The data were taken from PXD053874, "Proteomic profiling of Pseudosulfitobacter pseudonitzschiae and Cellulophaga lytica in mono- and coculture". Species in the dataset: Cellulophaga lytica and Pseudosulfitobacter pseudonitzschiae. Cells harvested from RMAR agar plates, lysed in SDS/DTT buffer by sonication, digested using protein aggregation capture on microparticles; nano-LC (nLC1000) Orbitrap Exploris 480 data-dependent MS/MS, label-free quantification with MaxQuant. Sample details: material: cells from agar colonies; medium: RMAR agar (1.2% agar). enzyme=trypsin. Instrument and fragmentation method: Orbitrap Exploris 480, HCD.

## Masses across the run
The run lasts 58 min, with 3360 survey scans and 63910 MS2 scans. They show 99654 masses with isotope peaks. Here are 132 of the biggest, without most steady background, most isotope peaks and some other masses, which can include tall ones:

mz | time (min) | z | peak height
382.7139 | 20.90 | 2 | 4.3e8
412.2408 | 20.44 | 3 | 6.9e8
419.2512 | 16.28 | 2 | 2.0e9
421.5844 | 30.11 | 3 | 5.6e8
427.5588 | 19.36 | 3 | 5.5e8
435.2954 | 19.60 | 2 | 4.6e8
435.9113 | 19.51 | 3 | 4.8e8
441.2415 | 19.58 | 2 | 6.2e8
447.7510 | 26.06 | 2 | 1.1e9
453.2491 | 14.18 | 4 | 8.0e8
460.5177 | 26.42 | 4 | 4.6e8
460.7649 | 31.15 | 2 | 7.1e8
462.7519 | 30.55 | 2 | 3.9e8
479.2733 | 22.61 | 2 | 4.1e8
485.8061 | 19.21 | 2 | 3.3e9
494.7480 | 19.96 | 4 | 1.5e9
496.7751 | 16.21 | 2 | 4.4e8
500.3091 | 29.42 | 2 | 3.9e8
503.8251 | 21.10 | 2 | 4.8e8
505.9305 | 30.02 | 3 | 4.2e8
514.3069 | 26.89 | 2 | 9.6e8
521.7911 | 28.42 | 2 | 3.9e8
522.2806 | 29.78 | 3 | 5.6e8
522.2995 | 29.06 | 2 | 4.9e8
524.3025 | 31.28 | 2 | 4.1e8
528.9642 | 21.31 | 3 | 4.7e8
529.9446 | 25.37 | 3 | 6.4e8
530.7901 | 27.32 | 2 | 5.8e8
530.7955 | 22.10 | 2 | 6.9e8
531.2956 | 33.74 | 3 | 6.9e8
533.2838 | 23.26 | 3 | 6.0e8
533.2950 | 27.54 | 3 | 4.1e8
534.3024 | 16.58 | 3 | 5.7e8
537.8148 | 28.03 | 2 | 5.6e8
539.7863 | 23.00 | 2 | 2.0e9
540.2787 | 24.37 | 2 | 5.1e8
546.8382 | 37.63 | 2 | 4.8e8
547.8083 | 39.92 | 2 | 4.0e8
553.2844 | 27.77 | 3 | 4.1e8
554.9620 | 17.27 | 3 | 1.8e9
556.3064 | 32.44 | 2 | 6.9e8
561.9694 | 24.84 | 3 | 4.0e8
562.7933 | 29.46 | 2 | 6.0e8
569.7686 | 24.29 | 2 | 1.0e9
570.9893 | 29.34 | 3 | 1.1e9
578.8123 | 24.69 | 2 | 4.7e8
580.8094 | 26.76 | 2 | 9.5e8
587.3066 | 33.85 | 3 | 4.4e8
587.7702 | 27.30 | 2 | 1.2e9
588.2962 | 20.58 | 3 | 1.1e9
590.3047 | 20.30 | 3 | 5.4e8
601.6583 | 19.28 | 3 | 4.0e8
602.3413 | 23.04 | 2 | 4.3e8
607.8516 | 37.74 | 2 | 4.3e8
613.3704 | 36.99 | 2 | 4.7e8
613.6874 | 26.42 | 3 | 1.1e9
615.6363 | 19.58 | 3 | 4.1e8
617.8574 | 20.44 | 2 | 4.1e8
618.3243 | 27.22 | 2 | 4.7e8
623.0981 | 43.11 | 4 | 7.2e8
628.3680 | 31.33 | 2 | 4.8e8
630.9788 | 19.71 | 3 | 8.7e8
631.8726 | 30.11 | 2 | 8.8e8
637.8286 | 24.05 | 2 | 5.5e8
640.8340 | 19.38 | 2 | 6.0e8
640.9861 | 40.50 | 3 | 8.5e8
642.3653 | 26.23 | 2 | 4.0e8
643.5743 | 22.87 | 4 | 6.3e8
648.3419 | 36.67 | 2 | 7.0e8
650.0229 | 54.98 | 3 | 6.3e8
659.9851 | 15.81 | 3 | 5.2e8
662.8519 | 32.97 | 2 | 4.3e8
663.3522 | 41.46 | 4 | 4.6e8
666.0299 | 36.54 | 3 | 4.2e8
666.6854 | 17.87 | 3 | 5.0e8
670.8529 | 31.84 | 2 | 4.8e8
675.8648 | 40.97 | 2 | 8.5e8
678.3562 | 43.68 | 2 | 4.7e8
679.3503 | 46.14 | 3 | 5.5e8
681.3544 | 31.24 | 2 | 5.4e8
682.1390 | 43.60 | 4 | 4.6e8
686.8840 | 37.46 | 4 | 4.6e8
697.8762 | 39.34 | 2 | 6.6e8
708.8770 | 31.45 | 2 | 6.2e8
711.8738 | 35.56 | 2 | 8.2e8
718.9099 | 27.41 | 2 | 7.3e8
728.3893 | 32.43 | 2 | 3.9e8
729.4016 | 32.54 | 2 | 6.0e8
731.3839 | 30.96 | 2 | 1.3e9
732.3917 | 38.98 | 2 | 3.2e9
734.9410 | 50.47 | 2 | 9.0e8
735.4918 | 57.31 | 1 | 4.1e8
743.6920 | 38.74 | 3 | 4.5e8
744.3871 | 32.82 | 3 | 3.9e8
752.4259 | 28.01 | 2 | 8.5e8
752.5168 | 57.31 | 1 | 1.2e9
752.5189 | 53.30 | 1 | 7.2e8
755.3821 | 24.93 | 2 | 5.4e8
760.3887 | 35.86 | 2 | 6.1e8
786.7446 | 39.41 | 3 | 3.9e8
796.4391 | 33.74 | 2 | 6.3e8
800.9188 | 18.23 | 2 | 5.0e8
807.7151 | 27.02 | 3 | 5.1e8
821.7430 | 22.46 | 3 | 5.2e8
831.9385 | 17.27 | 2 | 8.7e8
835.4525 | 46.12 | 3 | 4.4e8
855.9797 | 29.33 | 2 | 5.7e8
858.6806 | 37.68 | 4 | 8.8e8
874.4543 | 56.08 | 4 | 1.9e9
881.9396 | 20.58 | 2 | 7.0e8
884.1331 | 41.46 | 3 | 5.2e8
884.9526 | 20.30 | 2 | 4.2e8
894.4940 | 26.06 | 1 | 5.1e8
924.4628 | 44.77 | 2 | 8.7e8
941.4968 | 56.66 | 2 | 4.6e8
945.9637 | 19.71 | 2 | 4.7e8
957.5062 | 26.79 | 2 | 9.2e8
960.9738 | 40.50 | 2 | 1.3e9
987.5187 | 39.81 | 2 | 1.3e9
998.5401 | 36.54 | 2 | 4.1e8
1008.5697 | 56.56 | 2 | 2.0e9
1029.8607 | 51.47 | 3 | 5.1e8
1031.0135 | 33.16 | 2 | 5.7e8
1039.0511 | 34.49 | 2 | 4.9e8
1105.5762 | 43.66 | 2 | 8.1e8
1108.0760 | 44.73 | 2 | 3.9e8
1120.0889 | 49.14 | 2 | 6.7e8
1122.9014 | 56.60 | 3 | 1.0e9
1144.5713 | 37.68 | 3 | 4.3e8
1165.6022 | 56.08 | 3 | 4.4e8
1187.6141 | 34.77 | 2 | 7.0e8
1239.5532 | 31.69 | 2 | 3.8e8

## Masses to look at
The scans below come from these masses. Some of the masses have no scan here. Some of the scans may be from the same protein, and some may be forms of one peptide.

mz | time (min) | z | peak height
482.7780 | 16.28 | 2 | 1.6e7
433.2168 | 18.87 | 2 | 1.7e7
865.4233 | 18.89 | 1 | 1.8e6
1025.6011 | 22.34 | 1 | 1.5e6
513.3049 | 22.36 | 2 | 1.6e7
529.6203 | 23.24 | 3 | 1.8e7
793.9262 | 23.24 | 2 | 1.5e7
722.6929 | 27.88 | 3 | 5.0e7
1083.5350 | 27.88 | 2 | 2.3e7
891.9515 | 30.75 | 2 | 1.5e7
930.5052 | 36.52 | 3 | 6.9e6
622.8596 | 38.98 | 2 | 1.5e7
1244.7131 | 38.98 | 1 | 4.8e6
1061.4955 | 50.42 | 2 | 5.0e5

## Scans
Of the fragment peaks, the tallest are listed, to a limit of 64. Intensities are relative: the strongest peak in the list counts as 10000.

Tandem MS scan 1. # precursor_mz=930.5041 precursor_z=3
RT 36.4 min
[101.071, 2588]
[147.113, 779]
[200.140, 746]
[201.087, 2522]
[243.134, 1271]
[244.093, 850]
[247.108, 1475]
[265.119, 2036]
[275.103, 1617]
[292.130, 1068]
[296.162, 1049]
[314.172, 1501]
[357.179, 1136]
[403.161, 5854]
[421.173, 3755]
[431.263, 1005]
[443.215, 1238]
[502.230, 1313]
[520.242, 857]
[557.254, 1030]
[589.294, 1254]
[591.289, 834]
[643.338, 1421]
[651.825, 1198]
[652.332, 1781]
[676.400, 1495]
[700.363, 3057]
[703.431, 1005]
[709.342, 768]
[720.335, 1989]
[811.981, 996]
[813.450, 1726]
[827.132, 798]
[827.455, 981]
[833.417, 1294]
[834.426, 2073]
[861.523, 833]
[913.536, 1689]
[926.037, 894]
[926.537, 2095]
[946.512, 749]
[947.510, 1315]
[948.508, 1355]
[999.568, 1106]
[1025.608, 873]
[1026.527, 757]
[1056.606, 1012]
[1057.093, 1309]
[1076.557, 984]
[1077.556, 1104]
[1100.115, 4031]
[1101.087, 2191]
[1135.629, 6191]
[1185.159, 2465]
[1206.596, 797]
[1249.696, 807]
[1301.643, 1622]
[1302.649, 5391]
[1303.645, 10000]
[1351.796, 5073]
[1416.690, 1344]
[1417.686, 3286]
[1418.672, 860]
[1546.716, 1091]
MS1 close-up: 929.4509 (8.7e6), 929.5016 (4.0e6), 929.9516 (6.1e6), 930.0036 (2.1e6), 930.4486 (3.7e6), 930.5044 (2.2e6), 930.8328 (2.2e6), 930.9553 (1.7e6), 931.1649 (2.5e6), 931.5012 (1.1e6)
Putative IDs: {"EYQVASNFEVTGIPTKVIIGPDGNIK": "probable, 90%"}
Assigned peaks:
[101.071, 2588] <imm(Q)>
[147.113, 779] <y1>
[200.140, 746] <unknown>
[201.087, 2522] <unknown>
[243.134, 1271] <unknown>
[244.093, 850] <unknown>
[247.108, 1475] <unknown>
[265.119, 2036] <a2>
[275.103, 1617] <b2-H2O>
[292.130, 1068] <int(YQ)>
[296.162, 1049] <unknown>
[314.172, 1501] <unknown>
[357.179, 1136] <unknown>
[403.161, 5854] <b3-H2O>
[421.173, 3755] <b3>
[431.263, 1005] <y4>
[443.215, 1238] <unknown>
[502.230, 1313] <b4-H2O>
[520.242, 857] <b4>
[557.254, 1030] <unknown>
[589.294, 1254] <unknown>
[591.289, 834] <unknown>
[643.338, 1421] <y6>
[651.825, 1198] <unknown>
[652.332, 1781] <unknown>
[676.400, 1495] <y13(2+)>
[700.363, 3057] <y7>
[703.431, 1005] <unknown>
[709.342, 768] <unknown>
[720.335, 1989] <unknown>
[811.981, 996] <y16(2+)>
[813.450, 1726] <y8>
[827.132, 798] <unknown>
[827.455, 981] <unknown>
[833.417, 1294] <unknown>
[834.426, 2073] <unknown>
[861.523, 833] <y17(2+)>
[913.536, 1689] <unknown>
[926.037, 894] <y18(2+)>
[926.537, 2095] <y9>
[946.512, 749] <unknown>
[947.510, 1315] <unknown>
[948.508, 1355] <unknown>
[999.568, 1106] <y19(2+)>
[1025.608, 873] <y10>
[1026.527, 757] <unknown>
[1056.606, 1012] <y20(2+)>
[1057.093, 1309] <unknown>
[1076.557, 984] <unknown>
[1077.556, 1104] <unknown>
[1100.115, 4031] <y21(2+)>
[1101.087, 2191] <unknown>
[1135.629, 6191] <y22(2+)>
[1185.159, 2465] <y23(2+)>
[1206.596, 797] <unknown>
[1249.696, 807] <unknown>
[1301.643, 1622] <unknown>
[1302.649, 5391] <unknown>
[1303.645, 10000] <unknown>
[1351.796, 5073] <y13>
[1416.690, 1344] <unknown>
[1417.686, 3286] <unknown>
[1418.672, 860] <unknown>
[1546.716, 1091] <unknown>
Probable co-eluting peptide: EALENPEELLMNNDVK [z=2] - b2 201.087, b3 314.172, b4 443.215, b5 557.254, y5 589.294, y6 720.335, y7 833.417, y8 946.512, y11 1301.643

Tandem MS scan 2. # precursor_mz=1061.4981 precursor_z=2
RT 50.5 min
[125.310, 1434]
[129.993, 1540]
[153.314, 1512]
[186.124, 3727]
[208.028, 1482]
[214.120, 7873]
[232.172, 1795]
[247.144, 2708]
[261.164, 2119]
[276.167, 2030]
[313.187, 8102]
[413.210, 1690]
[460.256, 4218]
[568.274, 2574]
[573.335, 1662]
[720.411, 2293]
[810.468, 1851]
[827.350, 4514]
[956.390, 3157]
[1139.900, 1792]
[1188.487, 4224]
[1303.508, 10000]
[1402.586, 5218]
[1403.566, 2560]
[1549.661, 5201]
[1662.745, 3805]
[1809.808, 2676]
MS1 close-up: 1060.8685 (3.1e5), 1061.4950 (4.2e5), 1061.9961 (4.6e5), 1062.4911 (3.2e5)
Putative IDs: {"NVVFLFVDTMESGDYETR": "secure, 99%"}
Assigned peaks:
[125.310, 1434] <unknown>
[129.993, 1540] <unknown>
[153.314, 1512] <unknown>
[186.124, 3727] <a2>
[208.028, 1482] <unknown>
[214.120, 7873] <b2>
[232.172, 1795] <unknown>
[247.144, 2708] <int(VF)>
[261.164, 2119] <unknown>
[276.167, 2030] <y2>
[313.187, 8102] <b3>
[413.210, 1690] <unknown>
[460.256, 4218] <b4>
[568.274, 2574] <y4>
[573.335, 1662] <b5>
[720.411, 2293] <b6>
[810.468, 1851] <unknown>
[827.350, 4514] <y7>
[956.390, 3157] <y8>
[1139.900, 1792] <unknown>
[1188.487, 4224] <y10>
[1303.508, 10000] <y11>
[1402.586, 5218] <y12>
[1403.566, 2560] <unknown>
[1549.661, 5201] <y13>
[1662.745, 3805] <y14>
[1809.808, 2676] <y15>

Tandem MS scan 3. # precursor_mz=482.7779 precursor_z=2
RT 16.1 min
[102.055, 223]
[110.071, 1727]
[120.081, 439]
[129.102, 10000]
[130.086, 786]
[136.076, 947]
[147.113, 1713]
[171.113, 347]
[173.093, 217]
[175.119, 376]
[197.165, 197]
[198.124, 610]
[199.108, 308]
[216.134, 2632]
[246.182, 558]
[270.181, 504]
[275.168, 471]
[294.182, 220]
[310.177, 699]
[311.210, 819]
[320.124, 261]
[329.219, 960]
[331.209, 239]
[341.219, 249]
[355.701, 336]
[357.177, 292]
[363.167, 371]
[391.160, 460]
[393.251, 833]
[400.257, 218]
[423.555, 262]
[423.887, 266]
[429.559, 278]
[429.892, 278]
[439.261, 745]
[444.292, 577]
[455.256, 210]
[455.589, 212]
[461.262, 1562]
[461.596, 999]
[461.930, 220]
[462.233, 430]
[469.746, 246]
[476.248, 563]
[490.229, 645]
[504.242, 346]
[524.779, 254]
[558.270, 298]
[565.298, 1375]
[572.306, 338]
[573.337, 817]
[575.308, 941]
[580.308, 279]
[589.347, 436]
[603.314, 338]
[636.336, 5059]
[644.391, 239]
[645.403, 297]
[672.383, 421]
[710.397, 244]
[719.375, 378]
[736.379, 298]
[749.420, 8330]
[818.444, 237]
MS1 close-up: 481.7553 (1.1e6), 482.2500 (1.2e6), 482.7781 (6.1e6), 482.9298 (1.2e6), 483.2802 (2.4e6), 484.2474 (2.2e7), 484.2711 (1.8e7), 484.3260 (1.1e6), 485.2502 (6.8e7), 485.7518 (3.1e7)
Putative IDs: {"SKLAGDFVK": "secure, 99%"}
Assigned peaks:
[102.055, 223] <unknown>
[110.071, 1727] <unknown>
[120.081, 439] <imm(F)>
[129.102, 10000] <y1-H2O>
[130.086, 786] <y1-NH3>
[136.076, 947] <unknown>
[147.113, 1713] <y1>
[171.113, 347] <unknown>
[173.093, 217] <unknown>
[175.119, 376] <unknown>
[197.165, 197] <unknown>
[198.124, 610] <b2-H2O>
[199.108, 308] <b2-NH3>
[216.134, 2632] <b2>
[246.182, 558] <y2>
[270.181, 504] <unknown>
[275.168, 471] <unknown>
[294.182, 220] <unknown>
[310.177, 699] <unknown>
[311.210, 819] <b3-H2O>
[320.124, 261] <int(GDF)>
[329.219, 960] <b3>
[331.209, 239] <unknown>
[341.219, 249] <unknown>
[355.701, 336] <unknown>
[357.177, 292] <int(LAGD)>
[363.167, 371] <unknown>
[391.160, 460] <int(AGDF)>
[393.251, 833] <y3>
[400.257, 218] <b4>
[423.555, 262] <unknown>
[423.887, 266] <unknown>
[429.559, 278] <unknown>
[429.892, 278] <unknown>
[439.261, 745] <y8(2+)>
[444.292, 577] <unknown>
[455.256, 210] <unknown>
[455.589, 212] <unknown>
[461.262, 1562] <unknown>
[461.596, 999] <unknown>
[461.930, 220] <unknown>
[462.233, 430] <unknown>
[469.746, 246] <unknown>
[476.248, 563] <unknown>
[490.229, 645] <unknown>
[504.242, 346] <unknown>
[524.779, 254] <unknown>
[558.270, 298] <unknown>
[565.298, 1375] <y5>
[572.306, 338] <b6>
[573.337, 817] <unknown>
[575.308, 941] <unknown>
[580.308, 279] <unknown>
[589.347, 436] <unknown>
[603.314, 338] <unknown>
[636.336, 5059] <y6>
[644.391, 239] <unknown>
[645.403, 297] <unknown>
[672.383, 421] <unknown>
[710.397, 244] <unknown>
[719.375, 378] <b7>
[736.379, 298] <unknown>
[749.420, 8330] <y7>
[818.444, 237] <b8>
Probable co-eluting peptide: RVLYGM(ox)HELGVR [z=3] - y1 175.119, y3 331.209, y4 444.292, y5 573.337, b5 589.347, y6 710.397, b6 736.379

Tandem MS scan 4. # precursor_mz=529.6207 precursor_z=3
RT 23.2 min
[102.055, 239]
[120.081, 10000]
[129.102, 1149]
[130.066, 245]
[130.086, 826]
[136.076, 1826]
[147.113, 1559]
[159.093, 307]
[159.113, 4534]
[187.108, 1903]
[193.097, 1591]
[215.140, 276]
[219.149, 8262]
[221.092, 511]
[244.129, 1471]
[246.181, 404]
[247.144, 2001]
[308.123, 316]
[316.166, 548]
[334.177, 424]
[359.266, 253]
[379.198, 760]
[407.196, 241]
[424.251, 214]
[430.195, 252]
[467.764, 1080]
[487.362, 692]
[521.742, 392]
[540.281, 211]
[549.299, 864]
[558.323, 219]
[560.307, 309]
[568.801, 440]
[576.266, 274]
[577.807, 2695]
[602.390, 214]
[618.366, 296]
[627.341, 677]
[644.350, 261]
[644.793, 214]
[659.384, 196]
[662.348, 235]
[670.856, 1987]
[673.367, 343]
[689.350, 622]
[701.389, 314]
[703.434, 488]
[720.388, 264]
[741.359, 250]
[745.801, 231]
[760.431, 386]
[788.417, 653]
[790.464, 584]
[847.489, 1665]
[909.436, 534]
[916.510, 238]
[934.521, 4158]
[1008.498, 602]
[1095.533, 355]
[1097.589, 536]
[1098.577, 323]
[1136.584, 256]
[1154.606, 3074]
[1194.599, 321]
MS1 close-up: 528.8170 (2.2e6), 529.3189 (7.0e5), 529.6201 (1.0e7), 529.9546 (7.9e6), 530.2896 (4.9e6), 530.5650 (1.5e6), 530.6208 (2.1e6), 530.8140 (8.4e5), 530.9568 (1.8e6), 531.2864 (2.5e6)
Putative IDs: {"FVSVGYSGSTDKLVK": "secure, 99%"}
Assigned peaks:
[102.055, 239] <unknown>
[120.081, 10000] <imm(F)>
[129.102, 1149] <y1-H2O>
[130.066, 245] <unknown>
[130.086, 826] <y1-NH3>
[136.076, 1826] <imm(Y)>
[147.113, 1559] <y1>
[159.093, 307] <unknown>
[159.113, 4534] <int(VS-CO)>
[187.108, 1903] <int(VS)>
[193.097, 1591] <int(GY-CO)>
[215.140, 276] <unknown>
[219.149, 8262] <a2>
[221.092, 511] <int(GY)>
[244.129, 1471] <int(DK)>
[246.181, 404] <y2>
[247.144, 2001] <b2>
[308.123, 316] <int(GYS)>
[316.166, 548] <b3-H2O>
[334.177, 424] <b3>
[359.266, 253] <y3>
[379.198, 760] <unknown>
[407.196, 241] <int(SVGY)>
[424.251, 214] <y8(2+)>
[430.195, 252] <unknown>
[467.764, 1080] <y9(2+)>
[487.362, 692] <y4>
[521.742, 392] <unknown>
[540.281, 211] <unknown>
[549.299, 864] <y10(2+)>
[558.323, 219] <unknown>
[560.307, 309] <unknown>
[568.801, 440] <y11-H2O(2+)>
[576.266, 274] <unknown>
[577.807, 2695] <y11(2+)>
[602.390, 214] <y5>
[618.366, 296] <unknown>
[627.341, 677] <y12(2+)>
[644.350, 261] <unknown>
[644.793, 214] <unknown>
[659.384, 196] <unknown>
[662.348, 235] <y13-NH3(2+)>
[670.856, 1987] <y13(2+)>
[673.367, 343] <unknown>
[689.350, 622] <unknown>
[701.389, 314] <unknown>
[703.434, 488] <y6>
[720.388, 264] <y14(2+)>
[741.359, 250] <unknown>
[745.801, 231] <unknown>
[760.431, 386] <unknown>
[788.417, 653] <unknown>
[790.464, 584] <y7>
[847.489, 1665] <y8>
[909.436, 534] <unknown>
[916.510, 238] <y9-H2O>
[934.521, 4158] <y9>
[1008.498, 602] <unknown>
[1095.533, 355] <unknown>
[1097.589, 536] <y10>
[1098.577, 323] <unknown>
[1136.584, 256] <unknown>
[1154.606, 3074] <y11>
[1194.599, 321] <unknown>

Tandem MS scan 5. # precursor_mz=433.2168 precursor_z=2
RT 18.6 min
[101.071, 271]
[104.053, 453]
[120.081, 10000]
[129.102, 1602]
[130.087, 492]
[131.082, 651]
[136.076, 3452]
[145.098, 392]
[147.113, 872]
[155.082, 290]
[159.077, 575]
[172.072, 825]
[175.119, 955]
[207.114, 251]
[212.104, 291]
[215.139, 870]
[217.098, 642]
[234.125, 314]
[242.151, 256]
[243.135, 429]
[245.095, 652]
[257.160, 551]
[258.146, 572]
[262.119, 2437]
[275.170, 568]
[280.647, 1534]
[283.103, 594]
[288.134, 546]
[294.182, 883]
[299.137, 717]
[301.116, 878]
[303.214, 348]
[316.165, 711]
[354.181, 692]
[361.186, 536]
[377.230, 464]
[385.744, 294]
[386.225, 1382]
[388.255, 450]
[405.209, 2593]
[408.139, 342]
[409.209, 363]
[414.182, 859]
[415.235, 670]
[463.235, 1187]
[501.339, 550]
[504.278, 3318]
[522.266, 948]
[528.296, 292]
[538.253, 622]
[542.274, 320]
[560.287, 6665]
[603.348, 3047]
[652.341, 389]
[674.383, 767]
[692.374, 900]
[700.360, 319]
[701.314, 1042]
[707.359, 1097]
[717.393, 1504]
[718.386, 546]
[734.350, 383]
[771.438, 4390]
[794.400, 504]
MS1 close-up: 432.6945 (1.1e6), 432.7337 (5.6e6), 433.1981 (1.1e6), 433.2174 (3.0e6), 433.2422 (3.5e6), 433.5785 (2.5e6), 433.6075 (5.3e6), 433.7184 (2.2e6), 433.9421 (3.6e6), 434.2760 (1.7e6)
Putative IDs: {"ASFPGMQK": "secure, 99%"}
Assigned peaks:
[101.071, 271] <imm(Q)>
[104.053, 453] <imm(M)>
[120.081, 10000] <imm(F)>
[129.102, 1602] <y1-H2O>
[130.087, 492] <y1-NH3>
[131.082, 651] <a2>
[136.076, 3452] <unknown>
[145.098, 392] <unknown>
[147.113, 872] <y1>
[155.082, 290] <unknown>
[159.077, 575] <b2>
[172.072, 825] <unknown>
[175.119, 955] <unknown>
[207.114, 251] <unknown>
[212.104, 291] <unknown>
[215.139, 870] <unknown>
[217.098, 642] <unknown>
[234.125, 314] <unknown>
[242.151, 256] <unknown>
[243.135, 429] <unknown>
[245.095, 652] <unknown>
[257.160, 551] <y2-H2O>
[258.146, 572] <y2-NH3>
[262.119, 2437] <unknown>
[275.170, 568] <y2>
[280.647, 1534] <y5(2+)>
[283.103, 594] <unknown>
[288.134, 546] <b3-H2O>
[294.182, 883] <unknown>
[299.137, 717] <unknown>
[301.116, 878] <unknown>
[303.214, 348] <unknown>
[316.165, 711] <unknown>
[354.181, 692] <y6(2+)>
[361.186, 536] <unknown>
[377.230, 464] <unknown>
[385.744, 294] <unknown>
[386.225, 1382] <unknown>
[388.255, 450] <unknown>
[405.209, 2593] <unknown>
[408.139, 342] <unknown>
[409.209, 363] <unknown>
[414.182, 859] <int(PGMQ)>
[415.235, 670] <unknown>
[463.235, 1187] <y4>
[501.339, 550] <unknown>
[504.278, 3318] <unknown>
[522.266, 948] <unknown>
[528.296, 292] <unknown>
[538.253, 622] <unknown>
[542.274, 320] <unknown>
[560.287, 6665] <y5>
[603.348, 3047] <unknown>
[652.341, 389] <unknown>
[674.383, 767] <unknown>
[692.374, 900] <unknown>
[700.360, 319] <unknown>
[701.314, 1042] <b7-H2O>
[707.359, 1097] <y6>
[717.393, 1504] <unknown>
[718.386, 546] <unknown>
[734.350, 383] <unknown>
[771.438, 4390] <unknown>
[794.400, 504] <unknown>
Probable co-eluting peptide: FNVVTER [z=2] - y1 175.119, b2 262.119, b3 361.186, y3 405.209, y4 504.278, y5 603.348, y6 717.393

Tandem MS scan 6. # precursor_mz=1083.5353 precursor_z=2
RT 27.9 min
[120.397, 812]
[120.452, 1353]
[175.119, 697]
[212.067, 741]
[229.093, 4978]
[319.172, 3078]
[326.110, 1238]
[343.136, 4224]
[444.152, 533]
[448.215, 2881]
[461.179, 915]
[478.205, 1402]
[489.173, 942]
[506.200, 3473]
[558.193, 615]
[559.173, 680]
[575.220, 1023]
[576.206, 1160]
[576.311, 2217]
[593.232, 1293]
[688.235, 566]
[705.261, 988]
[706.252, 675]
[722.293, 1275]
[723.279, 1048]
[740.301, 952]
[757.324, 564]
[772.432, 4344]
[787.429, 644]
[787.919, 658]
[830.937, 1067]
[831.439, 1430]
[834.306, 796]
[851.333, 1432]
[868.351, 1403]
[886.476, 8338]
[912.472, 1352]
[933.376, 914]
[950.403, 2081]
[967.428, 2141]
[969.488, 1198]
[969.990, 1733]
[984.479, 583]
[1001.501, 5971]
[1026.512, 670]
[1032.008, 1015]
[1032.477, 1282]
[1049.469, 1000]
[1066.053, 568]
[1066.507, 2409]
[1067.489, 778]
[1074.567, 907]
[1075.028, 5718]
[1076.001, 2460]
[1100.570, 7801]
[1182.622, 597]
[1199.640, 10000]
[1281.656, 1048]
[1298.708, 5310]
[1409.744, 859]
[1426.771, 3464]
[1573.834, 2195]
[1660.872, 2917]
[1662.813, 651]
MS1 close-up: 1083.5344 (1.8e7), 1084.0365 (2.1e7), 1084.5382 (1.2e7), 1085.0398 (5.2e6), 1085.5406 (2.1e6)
Putative IDs: {"NNNYSFQVVVDNPVKEGSR": "secure, 99%"}
Assigned peaks:
[120.397, 812] <unknown>
[120.452, 1353] <unknown>
[175.119, 697] <y1>
[212.067, 741] <b2-NH3>
[229.093, 4978] <b2>
[319.172, 3078] <y3>
[326.110, 1238] <b3-NH3>
[343.136, 4224] <b3>
[444.152, 533] <unknown>
[448.215, 2881] <y4>
[461.179, 915] <unknown>
[478.205, 1402] <a4>
[489.173, 942] <b4-NH3>
[506.200, 3473] <b4>
[558.193, 615] <unknown>
[559.173, 680] <unknown>
[575.220, 1023] <b5-H2O>
[576.206, 1160] <b5-NH3>
[576.311, 2217] <y5>
[593.232, 1293] <b5>
[688.235, 566] <unknown>
[705.261, 988] <unknown>
[706.252, 675] <unknown>
[722.293, 1275] <b6-H2O>
[723.279, 1048] <b6-NH3>
[740.301, 952] <b6>
[757.324, 564] <unknown>
[772.432, 4344] <y7>
[787.429, 644] <unknown>
[787.919, 658] <unknown>
[830.937, 1067] <y15(2+)>
[831.439, 1430] <y15(2+) M+1>
[834.306, 796] <unknown>
[851.333, 1432] <b7-NH3>
[868.351, 1403] <b7>
[886.476, 8338] <y8>
[912.472, 1352] <y16(2+)>
[933.376, 914] <unknown>
[950.403, 2081] <b8-NH3>
[967.428, 2141] <b8>
[969.488, 1198] <y17(2+)>
[969.990, 1733] <y17(2+) M+1>
[984.479, 583] <y9-NH3>
[1001.501, 5971] <y9>
[1026.512, 670] <y18(2+)>
[1032.008, 1015] <unknown>
[1032.477, 1282] <unknown>
[1049.469, 1000] <b9-NH3>
[1066.053, 568] <unknown>
[1066.507, 2409] <unknown>
[1067.489, 778] <unknown>
[1074.567, 907] <unknown>
[1075.028, 5718] <prec-NH3(2+)>
[1076.001, 2460] <unknown>
[1100.570, 7801] <y10>
[1182.622, 597] <y11-NH3>
[1199.640, 10000] <y11>
[1281.656, 1048] <unknown>
[1298.708, 5310] <y12>
[1409.744, 859] <y13-NH3>
[1426.771, 3464] <y13>
[1573.834, 2195] <y14>
[1660.872, 2917] <y15>
[1662.813, 651] <unknown>

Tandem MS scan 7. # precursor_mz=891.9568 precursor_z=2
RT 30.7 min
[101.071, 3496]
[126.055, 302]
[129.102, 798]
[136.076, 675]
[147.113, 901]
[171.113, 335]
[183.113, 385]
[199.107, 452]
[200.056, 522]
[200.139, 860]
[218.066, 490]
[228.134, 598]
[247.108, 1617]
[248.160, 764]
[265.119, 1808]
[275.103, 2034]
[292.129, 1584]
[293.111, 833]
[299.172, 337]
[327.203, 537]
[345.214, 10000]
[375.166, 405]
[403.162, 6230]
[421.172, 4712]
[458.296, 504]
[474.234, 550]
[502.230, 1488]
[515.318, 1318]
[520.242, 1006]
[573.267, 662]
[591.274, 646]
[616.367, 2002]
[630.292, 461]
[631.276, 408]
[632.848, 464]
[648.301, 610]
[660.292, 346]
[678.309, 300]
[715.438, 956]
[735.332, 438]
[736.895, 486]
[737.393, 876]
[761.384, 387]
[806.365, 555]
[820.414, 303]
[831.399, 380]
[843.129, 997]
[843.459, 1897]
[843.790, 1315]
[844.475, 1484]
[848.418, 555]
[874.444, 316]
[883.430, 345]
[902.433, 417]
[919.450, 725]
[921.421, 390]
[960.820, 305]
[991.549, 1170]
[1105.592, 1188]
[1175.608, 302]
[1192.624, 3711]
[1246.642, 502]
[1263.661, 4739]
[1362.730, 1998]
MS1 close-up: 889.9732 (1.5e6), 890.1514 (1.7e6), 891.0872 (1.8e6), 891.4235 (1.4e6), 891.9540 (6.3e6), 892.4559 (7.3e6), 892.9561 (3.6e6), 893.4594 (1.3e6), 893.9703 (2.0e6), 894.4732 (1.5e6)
Compared with scan 1, the neutral mass is about 1006.59 Da lighter. The peaks in common include scan 1's b3, b4 and y1. Moved by the same mass: that scan's y13 to 345.214 (y3 here).
Putative IDs: {"EYQVASNFEVTGIPTK": "probable, 90%"}
Assigned peaks:
[101.071, 3496] <imm(Q)>
[126.055, 302] <unknown>
[129.102, 798] <y1-H2O>
[136.076, 675] <imm(Y)>
[147.113, 901] <y1>
[171.113, 335] <int(VA)>
[183.113, 385] <unknown>
[199.107, 452] <int(PT)>
[200.056, 522] <unknown>
[200.139, 860] <int(QV-CO)>
[218.066, 490] <unknown>
[228.134, 598] <int(QV)>
[247.108, 1617] <unknown>
[248.160, 764] <y2>
[265.119, 1808] <a2>
[275.103, 2034] <b2-H2O>
[292.129, 1584] <int(YQ)>
[293.111, 833] <b2>
[299.172, 337] <int(QVA)>
[327.203, 537] <y3-H2O>
[345.214, 10000] <y3>
[375.166, 405] <unknown>
[403.162, 6230] <b3-H2O>
[421.172, 4712] <b3>
[458.296, 504] <y4>
[474.234, 550] <unknown>
[502.230, 1488] <b4-H2O>
[515.318, 1318] <y5>
[520.242, 1006] <b4>
[573.267, 662] <b5-H2O>
[591.274, 646] <b5>
[616.367, 2002] <y6>
[630.292, 461] <unknown>
[631.276, 408] <unknown>
[632.848, 464] <unknown>
[648.301, 610] <unknown>
[660.292, 346] <b6-H2O>
[678.309, 300] <b6>
[715.438, 956] <y7>
[735.332, 438] <unknown>
[736.895, 486] <y14-H2O(2+)>
[737.393, 876] <y14-NH3(2+)>
[761.384, 387] <unknown>
[806.365, 555] <unknown>
[820.414, 303] <unknown>
[831.399, 380] <unknown>
[843.129, 997] <unknown>
[843.459, 1897] <unknown>
[843.790, 1315] <unknown>
[844.475, 1484] <y8>
[848.418, 555] <unknown>
[874.444, 316] <unknown>
[883.430, 345] <prec-NH3(2+)>
[902.433, 417] <unknown>
[919.450, 725] <unknown>
[921.421, 390] <b8-H2O>
[960.820, 305] <unknown>
[991.549, 1170] <y9>
[1105.592, 1188] <y10>
[1175.608, 302] <y11-NH3>
[1192.624, 3711] <y11>
[1246.642, 502] <y12-NH3>
[1263.661, 4739] <y12>
[1362.730, 1998] <y13>

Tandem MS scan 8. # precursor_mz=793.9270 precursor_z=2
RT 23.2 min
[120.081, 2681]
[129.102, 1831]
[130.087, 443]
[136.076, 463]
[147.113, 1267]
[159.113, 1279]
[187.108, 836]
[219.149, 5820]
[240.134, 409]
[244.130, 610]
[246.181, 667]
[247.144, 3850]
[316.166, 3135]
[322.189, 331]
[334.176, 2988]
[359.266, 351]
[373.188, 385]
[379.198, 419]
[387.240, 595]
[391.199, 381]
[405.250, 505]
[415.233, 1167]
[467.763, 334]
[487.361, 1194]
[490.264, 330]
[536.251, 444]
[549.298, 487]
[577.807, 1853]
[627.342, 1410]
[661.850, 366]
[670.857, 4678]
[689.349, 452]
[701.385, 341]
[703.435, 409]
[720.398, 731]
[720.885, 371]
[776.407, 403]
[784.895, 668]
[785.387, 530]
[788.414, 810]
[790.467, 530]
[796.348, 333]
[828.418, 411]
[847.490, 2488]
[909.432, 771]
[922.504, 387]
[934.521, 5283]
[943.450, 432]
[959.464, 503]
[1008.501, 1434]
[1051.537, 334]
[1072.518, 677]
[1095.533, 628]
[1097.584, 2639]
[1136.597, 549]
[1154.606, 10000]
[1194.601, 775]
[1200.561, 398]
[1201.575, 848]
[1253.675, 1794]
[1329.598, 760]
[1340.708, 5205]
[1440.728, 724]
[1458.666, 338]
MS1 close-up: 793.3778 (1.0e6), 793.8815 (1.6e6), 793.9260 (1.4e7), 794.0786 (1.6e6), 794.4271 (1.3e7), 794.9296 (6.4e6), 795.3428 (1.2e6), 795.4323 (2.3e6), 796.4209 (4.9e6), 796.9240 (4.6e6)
Same neutral mass as scan 4, at another charge and at about the same time. The peaks in common include that scan's y9(2+), y10, y10(2+), y11, y11(2+), y12(2+), y13(2+) and y14(2+).
Putative IDs: {"FVSVGYSGSTDKLVK": "secure, 99%"}
Assigned peaks:
[120.081, 2681] <imm(F)>
[129.102, 1831] <y1-H2O>
[130.087, 443] <y1-NH3>
[136.076, 463] <imm(Y)>
[147.113, 1267] <y1>
[159.113, 1279] <int(VS-CO)>
[187.108, 836] <int(VS)>
[219.149, 5820] <a2>
[240.134, 409] <unknown>
[244.130, 610] <int(DK)>
[246.181, 667] <y2>
[247.144, 3850] <b2>
[316.166, 3135] <b3-H2O>
[322.189, 331] <unknown>
[334.176, 2988] <b3>
[359.266, 351] <y3>
[373.188, 385] <unknown>
[379.198, 419] <unknown>
[387.240, 595] <unknown>
[391.199, 381] <unknown>
[405.250, 505] <unknown>
[415.233, 1167] <b4-H2O>
[467.763, 334] <y9(2+)>
[487.361, 1194] <y4>
[490.264, 330] <b5>
[536.251, 444] <unknown>
[549.298, 487] <y10(2+)>
[577.807, 1853] <y11(2+)>
[627.342, 1410] <y12(2+)>
[661.850, 366] <y13-H2O(2+)>
[670.857, 4678] <y13(2+)>
[689.349, 452] <unknown>
[701.385, 341] <unknown>
[703.435, 409] <y6>
[720.398, 731] <y14(2+)>
[720.885, 371] <unknown>
[776.407, 403] <unknown>
[784.895, 668] <unknown>
[785.387, 530] <unknown>
[788.414, 810] <unknown>
[790.467, 530] <y7>
[796.348, 333] <unknown>
[828.418, 411] <unknown>
[847.490, 2488] <y8>
[909.432, 771] <unknown>
[922.504, 387] <unknown>
[934.521, 5283] <y9>
[943.450, 432] <unknown>
[959.464, 503] <unknown>
[1008.501, 1434] <unknown>
[1051.537, 334] <unknown>
[1072.518, 677] <unknown>
[1095.533, 628] <unknown>
[1097.584, 2639] <y10>
[1136.597, 549] <y11-H2O>
[1154.606, 10000] <y11>
[1194.601, 775] <unknown>
[1200.561, 398] <unknown>
[1201.575, 848] <unknown>
[1253.675, 1794] <y12>
[1329.598, 760] <unknown>
[1340.708, 5205] <y13>
[1440.728, 724] <b14>
[1458.666, 338] <unknown>

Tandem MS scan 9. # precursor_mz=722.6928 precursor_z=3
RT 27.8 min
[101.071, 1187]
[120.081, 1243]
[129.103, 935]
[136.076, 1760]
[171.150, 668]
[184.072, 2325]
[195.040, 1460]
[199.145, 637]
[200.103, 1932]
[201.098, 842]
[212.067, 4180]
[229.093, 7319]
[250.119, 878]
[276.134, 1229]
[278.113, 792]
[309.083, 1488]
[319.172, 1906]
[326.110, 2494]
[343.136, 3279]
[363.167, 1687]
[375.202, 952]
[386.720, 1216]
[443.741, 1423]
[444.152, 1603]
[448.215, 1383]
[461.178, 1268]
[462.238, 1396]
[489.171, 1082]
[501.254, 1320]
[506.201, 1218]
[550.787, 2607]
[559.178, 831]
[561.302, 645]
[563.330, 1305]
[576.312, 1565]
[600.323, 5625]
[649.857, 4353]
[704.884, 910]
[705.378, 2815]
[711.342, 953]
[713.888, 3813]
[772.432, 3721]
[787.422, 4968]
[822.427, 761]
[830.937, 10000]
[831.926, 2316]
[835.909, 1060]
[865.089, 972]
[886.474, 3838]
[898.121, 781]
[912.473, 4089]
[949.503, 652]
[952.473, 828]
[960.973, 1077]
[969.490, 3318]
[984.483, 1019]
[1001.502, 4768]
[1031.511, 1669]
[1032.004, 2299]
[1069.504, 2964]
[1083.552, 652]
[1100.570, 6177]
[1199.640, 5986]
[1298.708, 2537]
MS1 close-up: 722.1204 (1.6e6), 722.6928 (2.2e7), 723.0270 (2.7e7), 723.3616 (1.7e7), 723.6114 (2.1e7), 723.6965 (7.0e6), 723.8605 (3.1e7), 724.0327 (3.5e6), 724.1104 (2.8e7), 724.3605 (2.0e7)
The same neutral mass as scan 6, at another charge and at about the same time. The peaks in common include scan 6's y8, y9, y10, y11, y12, y15(2+), y16(2+) and y17(2+).
Putative IDs: {"NNNYSFQVVVDNPVKEGSR": "secure, 99%"}
Assigned peaks:
[101.071, 1187] <imm(Q)>
[120.081, 1243] <imm(F)>
[129.103, 935] <unknown>
[136.076, 1760] <imm(Y)>
[171.150, 668] <int(VV-CO)>
[184.072, 2325] <unknown>
[195.040, 1460] <unknown>
[199.145, 637] <int(VV)>
[200.103, 1932] <unknown>
[201.098, 842] <a2>
[212.067, 4180] <b2-NH3>
[229.093, 7319] <b2>
[250.119, 878] <int(NY-CO)>
[276.134, 1229] <int(FQ)>
[278.113, 792] <int(NY)>
[309.083, 1488] <unknown>
[319.172, 1906] <y3>
[326.110, 2494] <b3-NH3>
[343.136, 3279] <b3>
[363.167, 1687] <int(SFQ)>
[375.202, 952] <int(FQV)>
[386.720, 1216] <y7(2+)>
[443.741, 1423] <y8(2+)>
[444.152, 1603] <unknown>
[448.215, 1383] <y4>
[461.178, 1268] <unknown>
[462.238, 1396] <int(SFQV)>
[489.171, 1082] <b4-NH3>
[501.254, 1320] <y9(2+)>
[506.201, 1218] <b4>
[550.787, 2607] <y10(2+)>
[559.178, 831] <unknown>
[561.302, 645] <unknown>
[563.330, 1305] <unknown>
[576.312, 1565] <y5>
[600.323, 5625] <y11(2+)>
[649.857, 4353] <y12(2+)>
[704.884, 910] <y13-H2O(2+)>
[705.378, 2815] <y13-NH3(2+)>
[711.342, 953] <unknown>
[713.888, 3813] <y13(2+)>
[772.432, 3721] <y7>
[787.422, 4968] <y14(2+)>
[822.427, 761] <y15-NH3(2+)>
[830.937, 10000] <y15(2+)>
[831.926, 2316] <unknown>
[835.909, 1060] <unknown>
[865.089, 972] <unknown>
[886.474, 3838] <y8>
[898.121, 781] <unknown>
[912.473, 4089] <y16(2+)>
[949.503, 652] <unknown>
[952.473, 828] <unknown>
[960.973, 1077] <y17-NH3(2+)>
[969.490, 3318] <y17(2+)>
[984.483, 1019] <y9-NH3>
[1001.502, 4768] <y9>
[1031.511, 1669] <unknown>
[1032.004, 2299] <unknown>
[1069.504, 2964] <unknown>
[1083.552, 652] <y10-NH3>
[1100.570, 6177] <y10>
[1199.640, 5986] <y11>
[1298.708, 2537] <y12>

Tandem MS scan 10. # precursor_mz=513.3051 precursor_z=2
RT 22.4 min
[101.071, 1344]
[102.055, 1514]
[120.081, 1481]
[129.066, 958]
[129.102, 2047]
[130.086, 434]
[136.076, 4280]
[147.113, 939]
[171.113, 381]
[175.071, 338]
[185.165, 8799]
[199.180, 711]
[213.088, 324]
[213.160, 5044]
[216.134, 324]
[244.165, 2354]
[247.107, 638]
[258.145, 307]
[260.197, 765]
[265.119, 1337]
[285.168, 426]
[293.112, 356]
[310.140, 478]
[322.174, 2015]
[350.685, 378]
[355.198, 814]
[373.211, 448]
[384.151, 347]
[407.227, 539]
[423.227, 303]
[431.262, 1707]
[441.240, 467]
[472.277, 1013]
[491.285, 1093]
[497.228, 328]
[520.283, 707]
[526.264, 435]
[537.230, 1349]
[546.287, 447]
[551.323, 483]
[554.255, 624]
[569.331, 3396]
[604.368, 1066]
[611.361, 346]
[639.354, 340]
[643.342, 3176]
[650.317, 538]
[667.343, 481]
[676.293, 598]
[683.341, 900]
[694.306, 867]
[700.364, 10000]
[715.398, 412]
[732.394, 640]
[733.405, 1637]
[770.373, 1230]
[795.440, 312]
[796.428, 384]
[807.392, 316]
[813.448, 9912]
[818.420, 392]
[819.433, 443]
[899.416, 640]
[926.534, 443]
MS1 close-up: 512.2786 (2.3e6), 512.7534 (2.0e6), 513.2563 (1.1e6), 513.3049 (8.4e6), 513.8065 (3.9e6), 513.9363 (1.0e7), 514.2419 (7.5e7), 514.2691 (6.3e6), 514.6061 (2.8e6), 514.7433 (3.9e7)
Against scan 1, this peptide measures about 1763.89 Da lighter. Recurring here: that scan's y1, y4, y6, y7, y8 and y9.
Putative IDs: {"VIIGPDGNIK": "secure, 99%"}
Assigned peaks:
[101.071, 1344] <unknown>
[102.055, 1514] <unknown>
[120.081, 1481] <unknown>
[129.066, 958] <unknown>
[129.102, 2047] <y1-H2O>
[130.086, 434] <y1-NH3>
[136.076, 4280] <unknown>
[147.113, 939] <y1>
[171.113, 381] <int(IG)>
[175.071, 338] <unknown>
[185.165, 8799] <a2>
[199.180, 711] <unknown>
[213.088, 324] <int(PD)>
[213.160, 5044] <b2>
[216.134, 324] <unknown>
[244.165, 2354] <unknown>
[247.107, 638] <unknown>
[258.145, 307] <unknown>
[260.197, 765] <y2>
[265.119, 1337] <unknown>
[285.168, 426] <unknown>
[293.112, 356] <unknown>
[310.140, 478] <unknown>
[322.174, 2015] <y6(2+)>
[350.685, 378] <y7(2+)>
[355.198, 814] <unknown>
[373.211, 448] <unknown>
[384.151, 347] <int(PDGN)>
[407.227, 539] <y8(2+)>
[423.227, 303] <unknown>
[431.262, 1707] <y4>
[441.240, 467] <unknown>
[472.277, 1013] <unknown>
[491.285, 1093] <unknown>
[497.228, 328] <unknown>
[520.283, 707] <unknown>
[526.264, 435] <unknown>
[537.230, 1349] <unknown>
[546.287, 447] <y5>
[551.323, 483] <unknown>
[554.255, 624] <unknown>
[569.331, 3396] <unknown>
[604.368, 1066] <unknown>
[611.361, 346] <unknown>
[639.354, 340] <unknown>
[643.342, 3176] <y6>
[650.317, 538] <unknown>
[667.343, 481] <unknown>
[676.293, 598] <unknown>
[683.341, 900] <y7-NH3>
[694.306, 867] <unknown>
[700.364, 10000] <y7>
[715.398, 412] <unknown>
[732.394, 640] <unknown>
[733.405, 1637] <unknown>
[770.373, 1230] <unknown>
[795.440, 312] <y8-H2O>
[796.428, 384] <y8-NH3>
[807.392, 316] <unknown>
[813.448, 9912] <y8>
[818.420, 392] <unknown>
[819.433, 443] <unknown>
[899.416, 640] <unknown>
[926.534, 443] <y9>
Probable co-eluting peptide: DSDKTFLELSKEK [z=3] - y4 491.285, y5 604.368, b6 694.306, y6 733.405, b7 807.392

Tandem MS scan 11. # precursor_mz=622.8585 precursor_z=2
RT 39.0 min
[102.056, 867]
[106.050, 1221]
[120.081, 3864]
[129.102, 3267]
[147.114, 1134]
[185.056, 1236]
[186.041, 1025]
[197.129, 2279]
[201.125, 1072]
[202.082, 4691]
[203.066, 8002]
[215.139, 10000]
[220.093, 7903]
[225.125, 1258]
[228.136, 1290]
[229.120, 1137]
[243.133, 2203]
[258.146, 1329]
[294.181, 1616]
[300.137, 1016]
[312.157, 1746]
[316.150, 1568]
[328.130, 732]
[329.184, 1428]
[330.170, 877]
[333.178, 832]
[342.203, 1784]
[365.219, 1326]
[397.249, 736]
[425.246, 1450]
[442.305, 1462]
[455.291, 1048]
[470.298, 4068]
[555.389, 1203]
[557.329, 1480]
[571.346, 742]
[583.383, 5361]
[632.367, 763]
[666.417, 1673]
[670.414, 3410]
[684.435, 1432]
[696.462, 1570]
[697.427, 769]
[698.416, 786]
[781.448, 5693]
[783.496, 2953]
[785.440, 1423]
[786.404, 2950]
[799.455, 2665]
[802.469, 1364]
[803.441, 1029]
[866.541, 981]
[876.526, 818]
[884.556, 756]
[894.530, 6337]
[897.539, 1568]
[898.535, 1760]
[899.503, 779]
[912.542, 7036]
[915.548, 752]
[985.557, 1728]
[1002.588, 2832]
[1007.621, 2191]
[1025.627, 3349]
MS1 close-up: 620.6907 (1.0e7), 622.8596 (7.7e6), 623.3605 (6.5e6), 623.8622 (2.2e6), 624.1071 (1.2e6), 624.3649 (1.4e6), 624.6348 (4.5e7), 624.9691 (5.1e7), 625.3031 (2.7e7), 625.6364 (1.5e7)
Putative IDs: {"ELSLKIDLLNS": "secure, 99%"}
Assigned peaks:
[102.056, 867] <a1>
[106.050, 1221] <y1>
[120.081, 3864] <unknown>
[129.102, 3267] <unknown>
[147.114, 1134] <unknown>
[185.056, 1236] <unknown>
[186.041, 1025] <unknown>
[197.129, 2279] <unknown>
[201.125, 1072] <int(LS)>
[202.082, 4691] <y2-H2O>
[203.066, 8002] <y2-NH3>
[215.139, 10000] <a2>
[220.093, 7903] <y2>
[225.125, 1258] <b2-H2O>
[228.136, 1290] <int(LN)>
[229.120, 1137] <int(ID)>
[243.133, 2203] <b2>
[258.146, 1329] <unknown>
[294.181, 1616] <unknown>
[300.137, 1016] <unknown>
[312.157, 1746] <b3-H2O>
[316.150, 1568] <y3-NH3>
[328.130, 732] <unknown>
[329.184, 1428] <unknown>
[330.170, 877] <b3>
[333.178, 832] <y3>
[342.203, 1784] <int(IDL)>
[365.219, 1326] <unknown>
[397.249, 736] <unknown>
[425.246, 1450] <b4-H2O>
[442.305, 1462] <int(LSLK)>
[455.291, 1048] <int(IDLL)>
[470.298, 4068] <int(LKID)>
[555.389, 1203] <unknown>
[557.329, 1480] <unknown>
[571.346, 742] <b5>
[583.383, 5361] <unknown>
[632.367, 763] <unknown>
[666.417, 1673] <b6-H2O>
[670.414, 3410] <unknown>
[684.435, 1432] <b6>
[696.462, 1570] <unknown>
[697.427, 769] <unknown>
[698.416, 786] <unknown>
[781.448, 5693] <b7-H2O>
[783.496, 2953] <unknown>
[785.440, 1423] <y7-NH3>
[786.404, 2950] <unknown>
[799.455, 2665] <b7>
[802.469, 1364] <y7>
[803.441, 1029] <unknown>
[866.541, 981] <unknown>
[876.526, 818] <unknown>
[884.556, 756] <unknown>
[894.530, 6337] <b8-H2O>
[897.539, 1568] <y8-H2O>
[898.535, 1760] <y8-NH3>
[899.503, 779] <unknown>
[912.542, 7036] <b8>
[915.548, 752] <y8>
[985.557, 1728] <y9-NH3>
[1002.588, 2832] <y9>
[1007.621, 2191] <b9-H2O>
[1025.627, 3349] <b9>

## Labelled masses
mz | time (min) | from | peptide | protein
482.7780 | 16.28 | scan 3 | SKLAGDFVK | Redoxin domain protein (F0RG96)
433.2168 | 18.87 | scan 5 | ASFPGMQK | Redoxin domain protein (F0RG96)
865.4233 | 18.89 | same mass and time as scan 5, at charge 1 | ASFPGMQK | Redoxin domain protein (F0RG96)
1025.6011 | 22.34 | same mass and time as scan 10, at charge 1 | VIIGPDGNIK | Redoxin domain protein (F0RG96)
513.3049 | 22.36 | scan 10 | VIIGPDGNIK | Redoxin domain protein (F0RG96)
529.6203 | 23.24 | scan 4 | FVSVGYSGSTDKLVK | Redoxin domain protein (F0RG96)
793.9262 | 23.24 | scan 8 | FVSVGYSGSTDKLVK | Redoxin domain protein (F0RG96)
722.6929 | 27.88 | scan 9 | NNNYSFQVVVDNPVKEGSR | Redoxin domain protein (F0RG96)
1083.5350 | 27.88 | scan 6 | NNNYSFQVVVDNPVKEGSR | Redoxin domain protein (F0RG96)
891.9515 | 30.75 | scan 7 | EYQVASNFEVTGIPTK | Redoxin domain protein (F0RG96)
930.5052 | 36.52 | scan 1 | EYQVASNFEVTGIPTKVIIGPDGNIK | Redoxin domain protein (F0RG96)
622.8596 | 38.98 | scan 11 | ELSLKIDLLNS | Redoxin domain protein (F0RG96)
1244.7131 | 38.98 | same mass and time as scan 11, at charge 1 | ELSLKIDLLNS | Redoxin domain protein (F0RG96)
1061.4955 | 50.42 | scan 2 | NVVFLFVDTMESGDYETR | Redoxin domain protein (F0RG96)

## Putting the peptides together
- Scans 1, 2, 3, 4, 5, 6, 7, 8, 9, 10 and 11: 9 peptides of Redoxin domain protein (Celly_2267, F0RG96). These scans cover residues 524-531 and 541-638 of its 638 residues.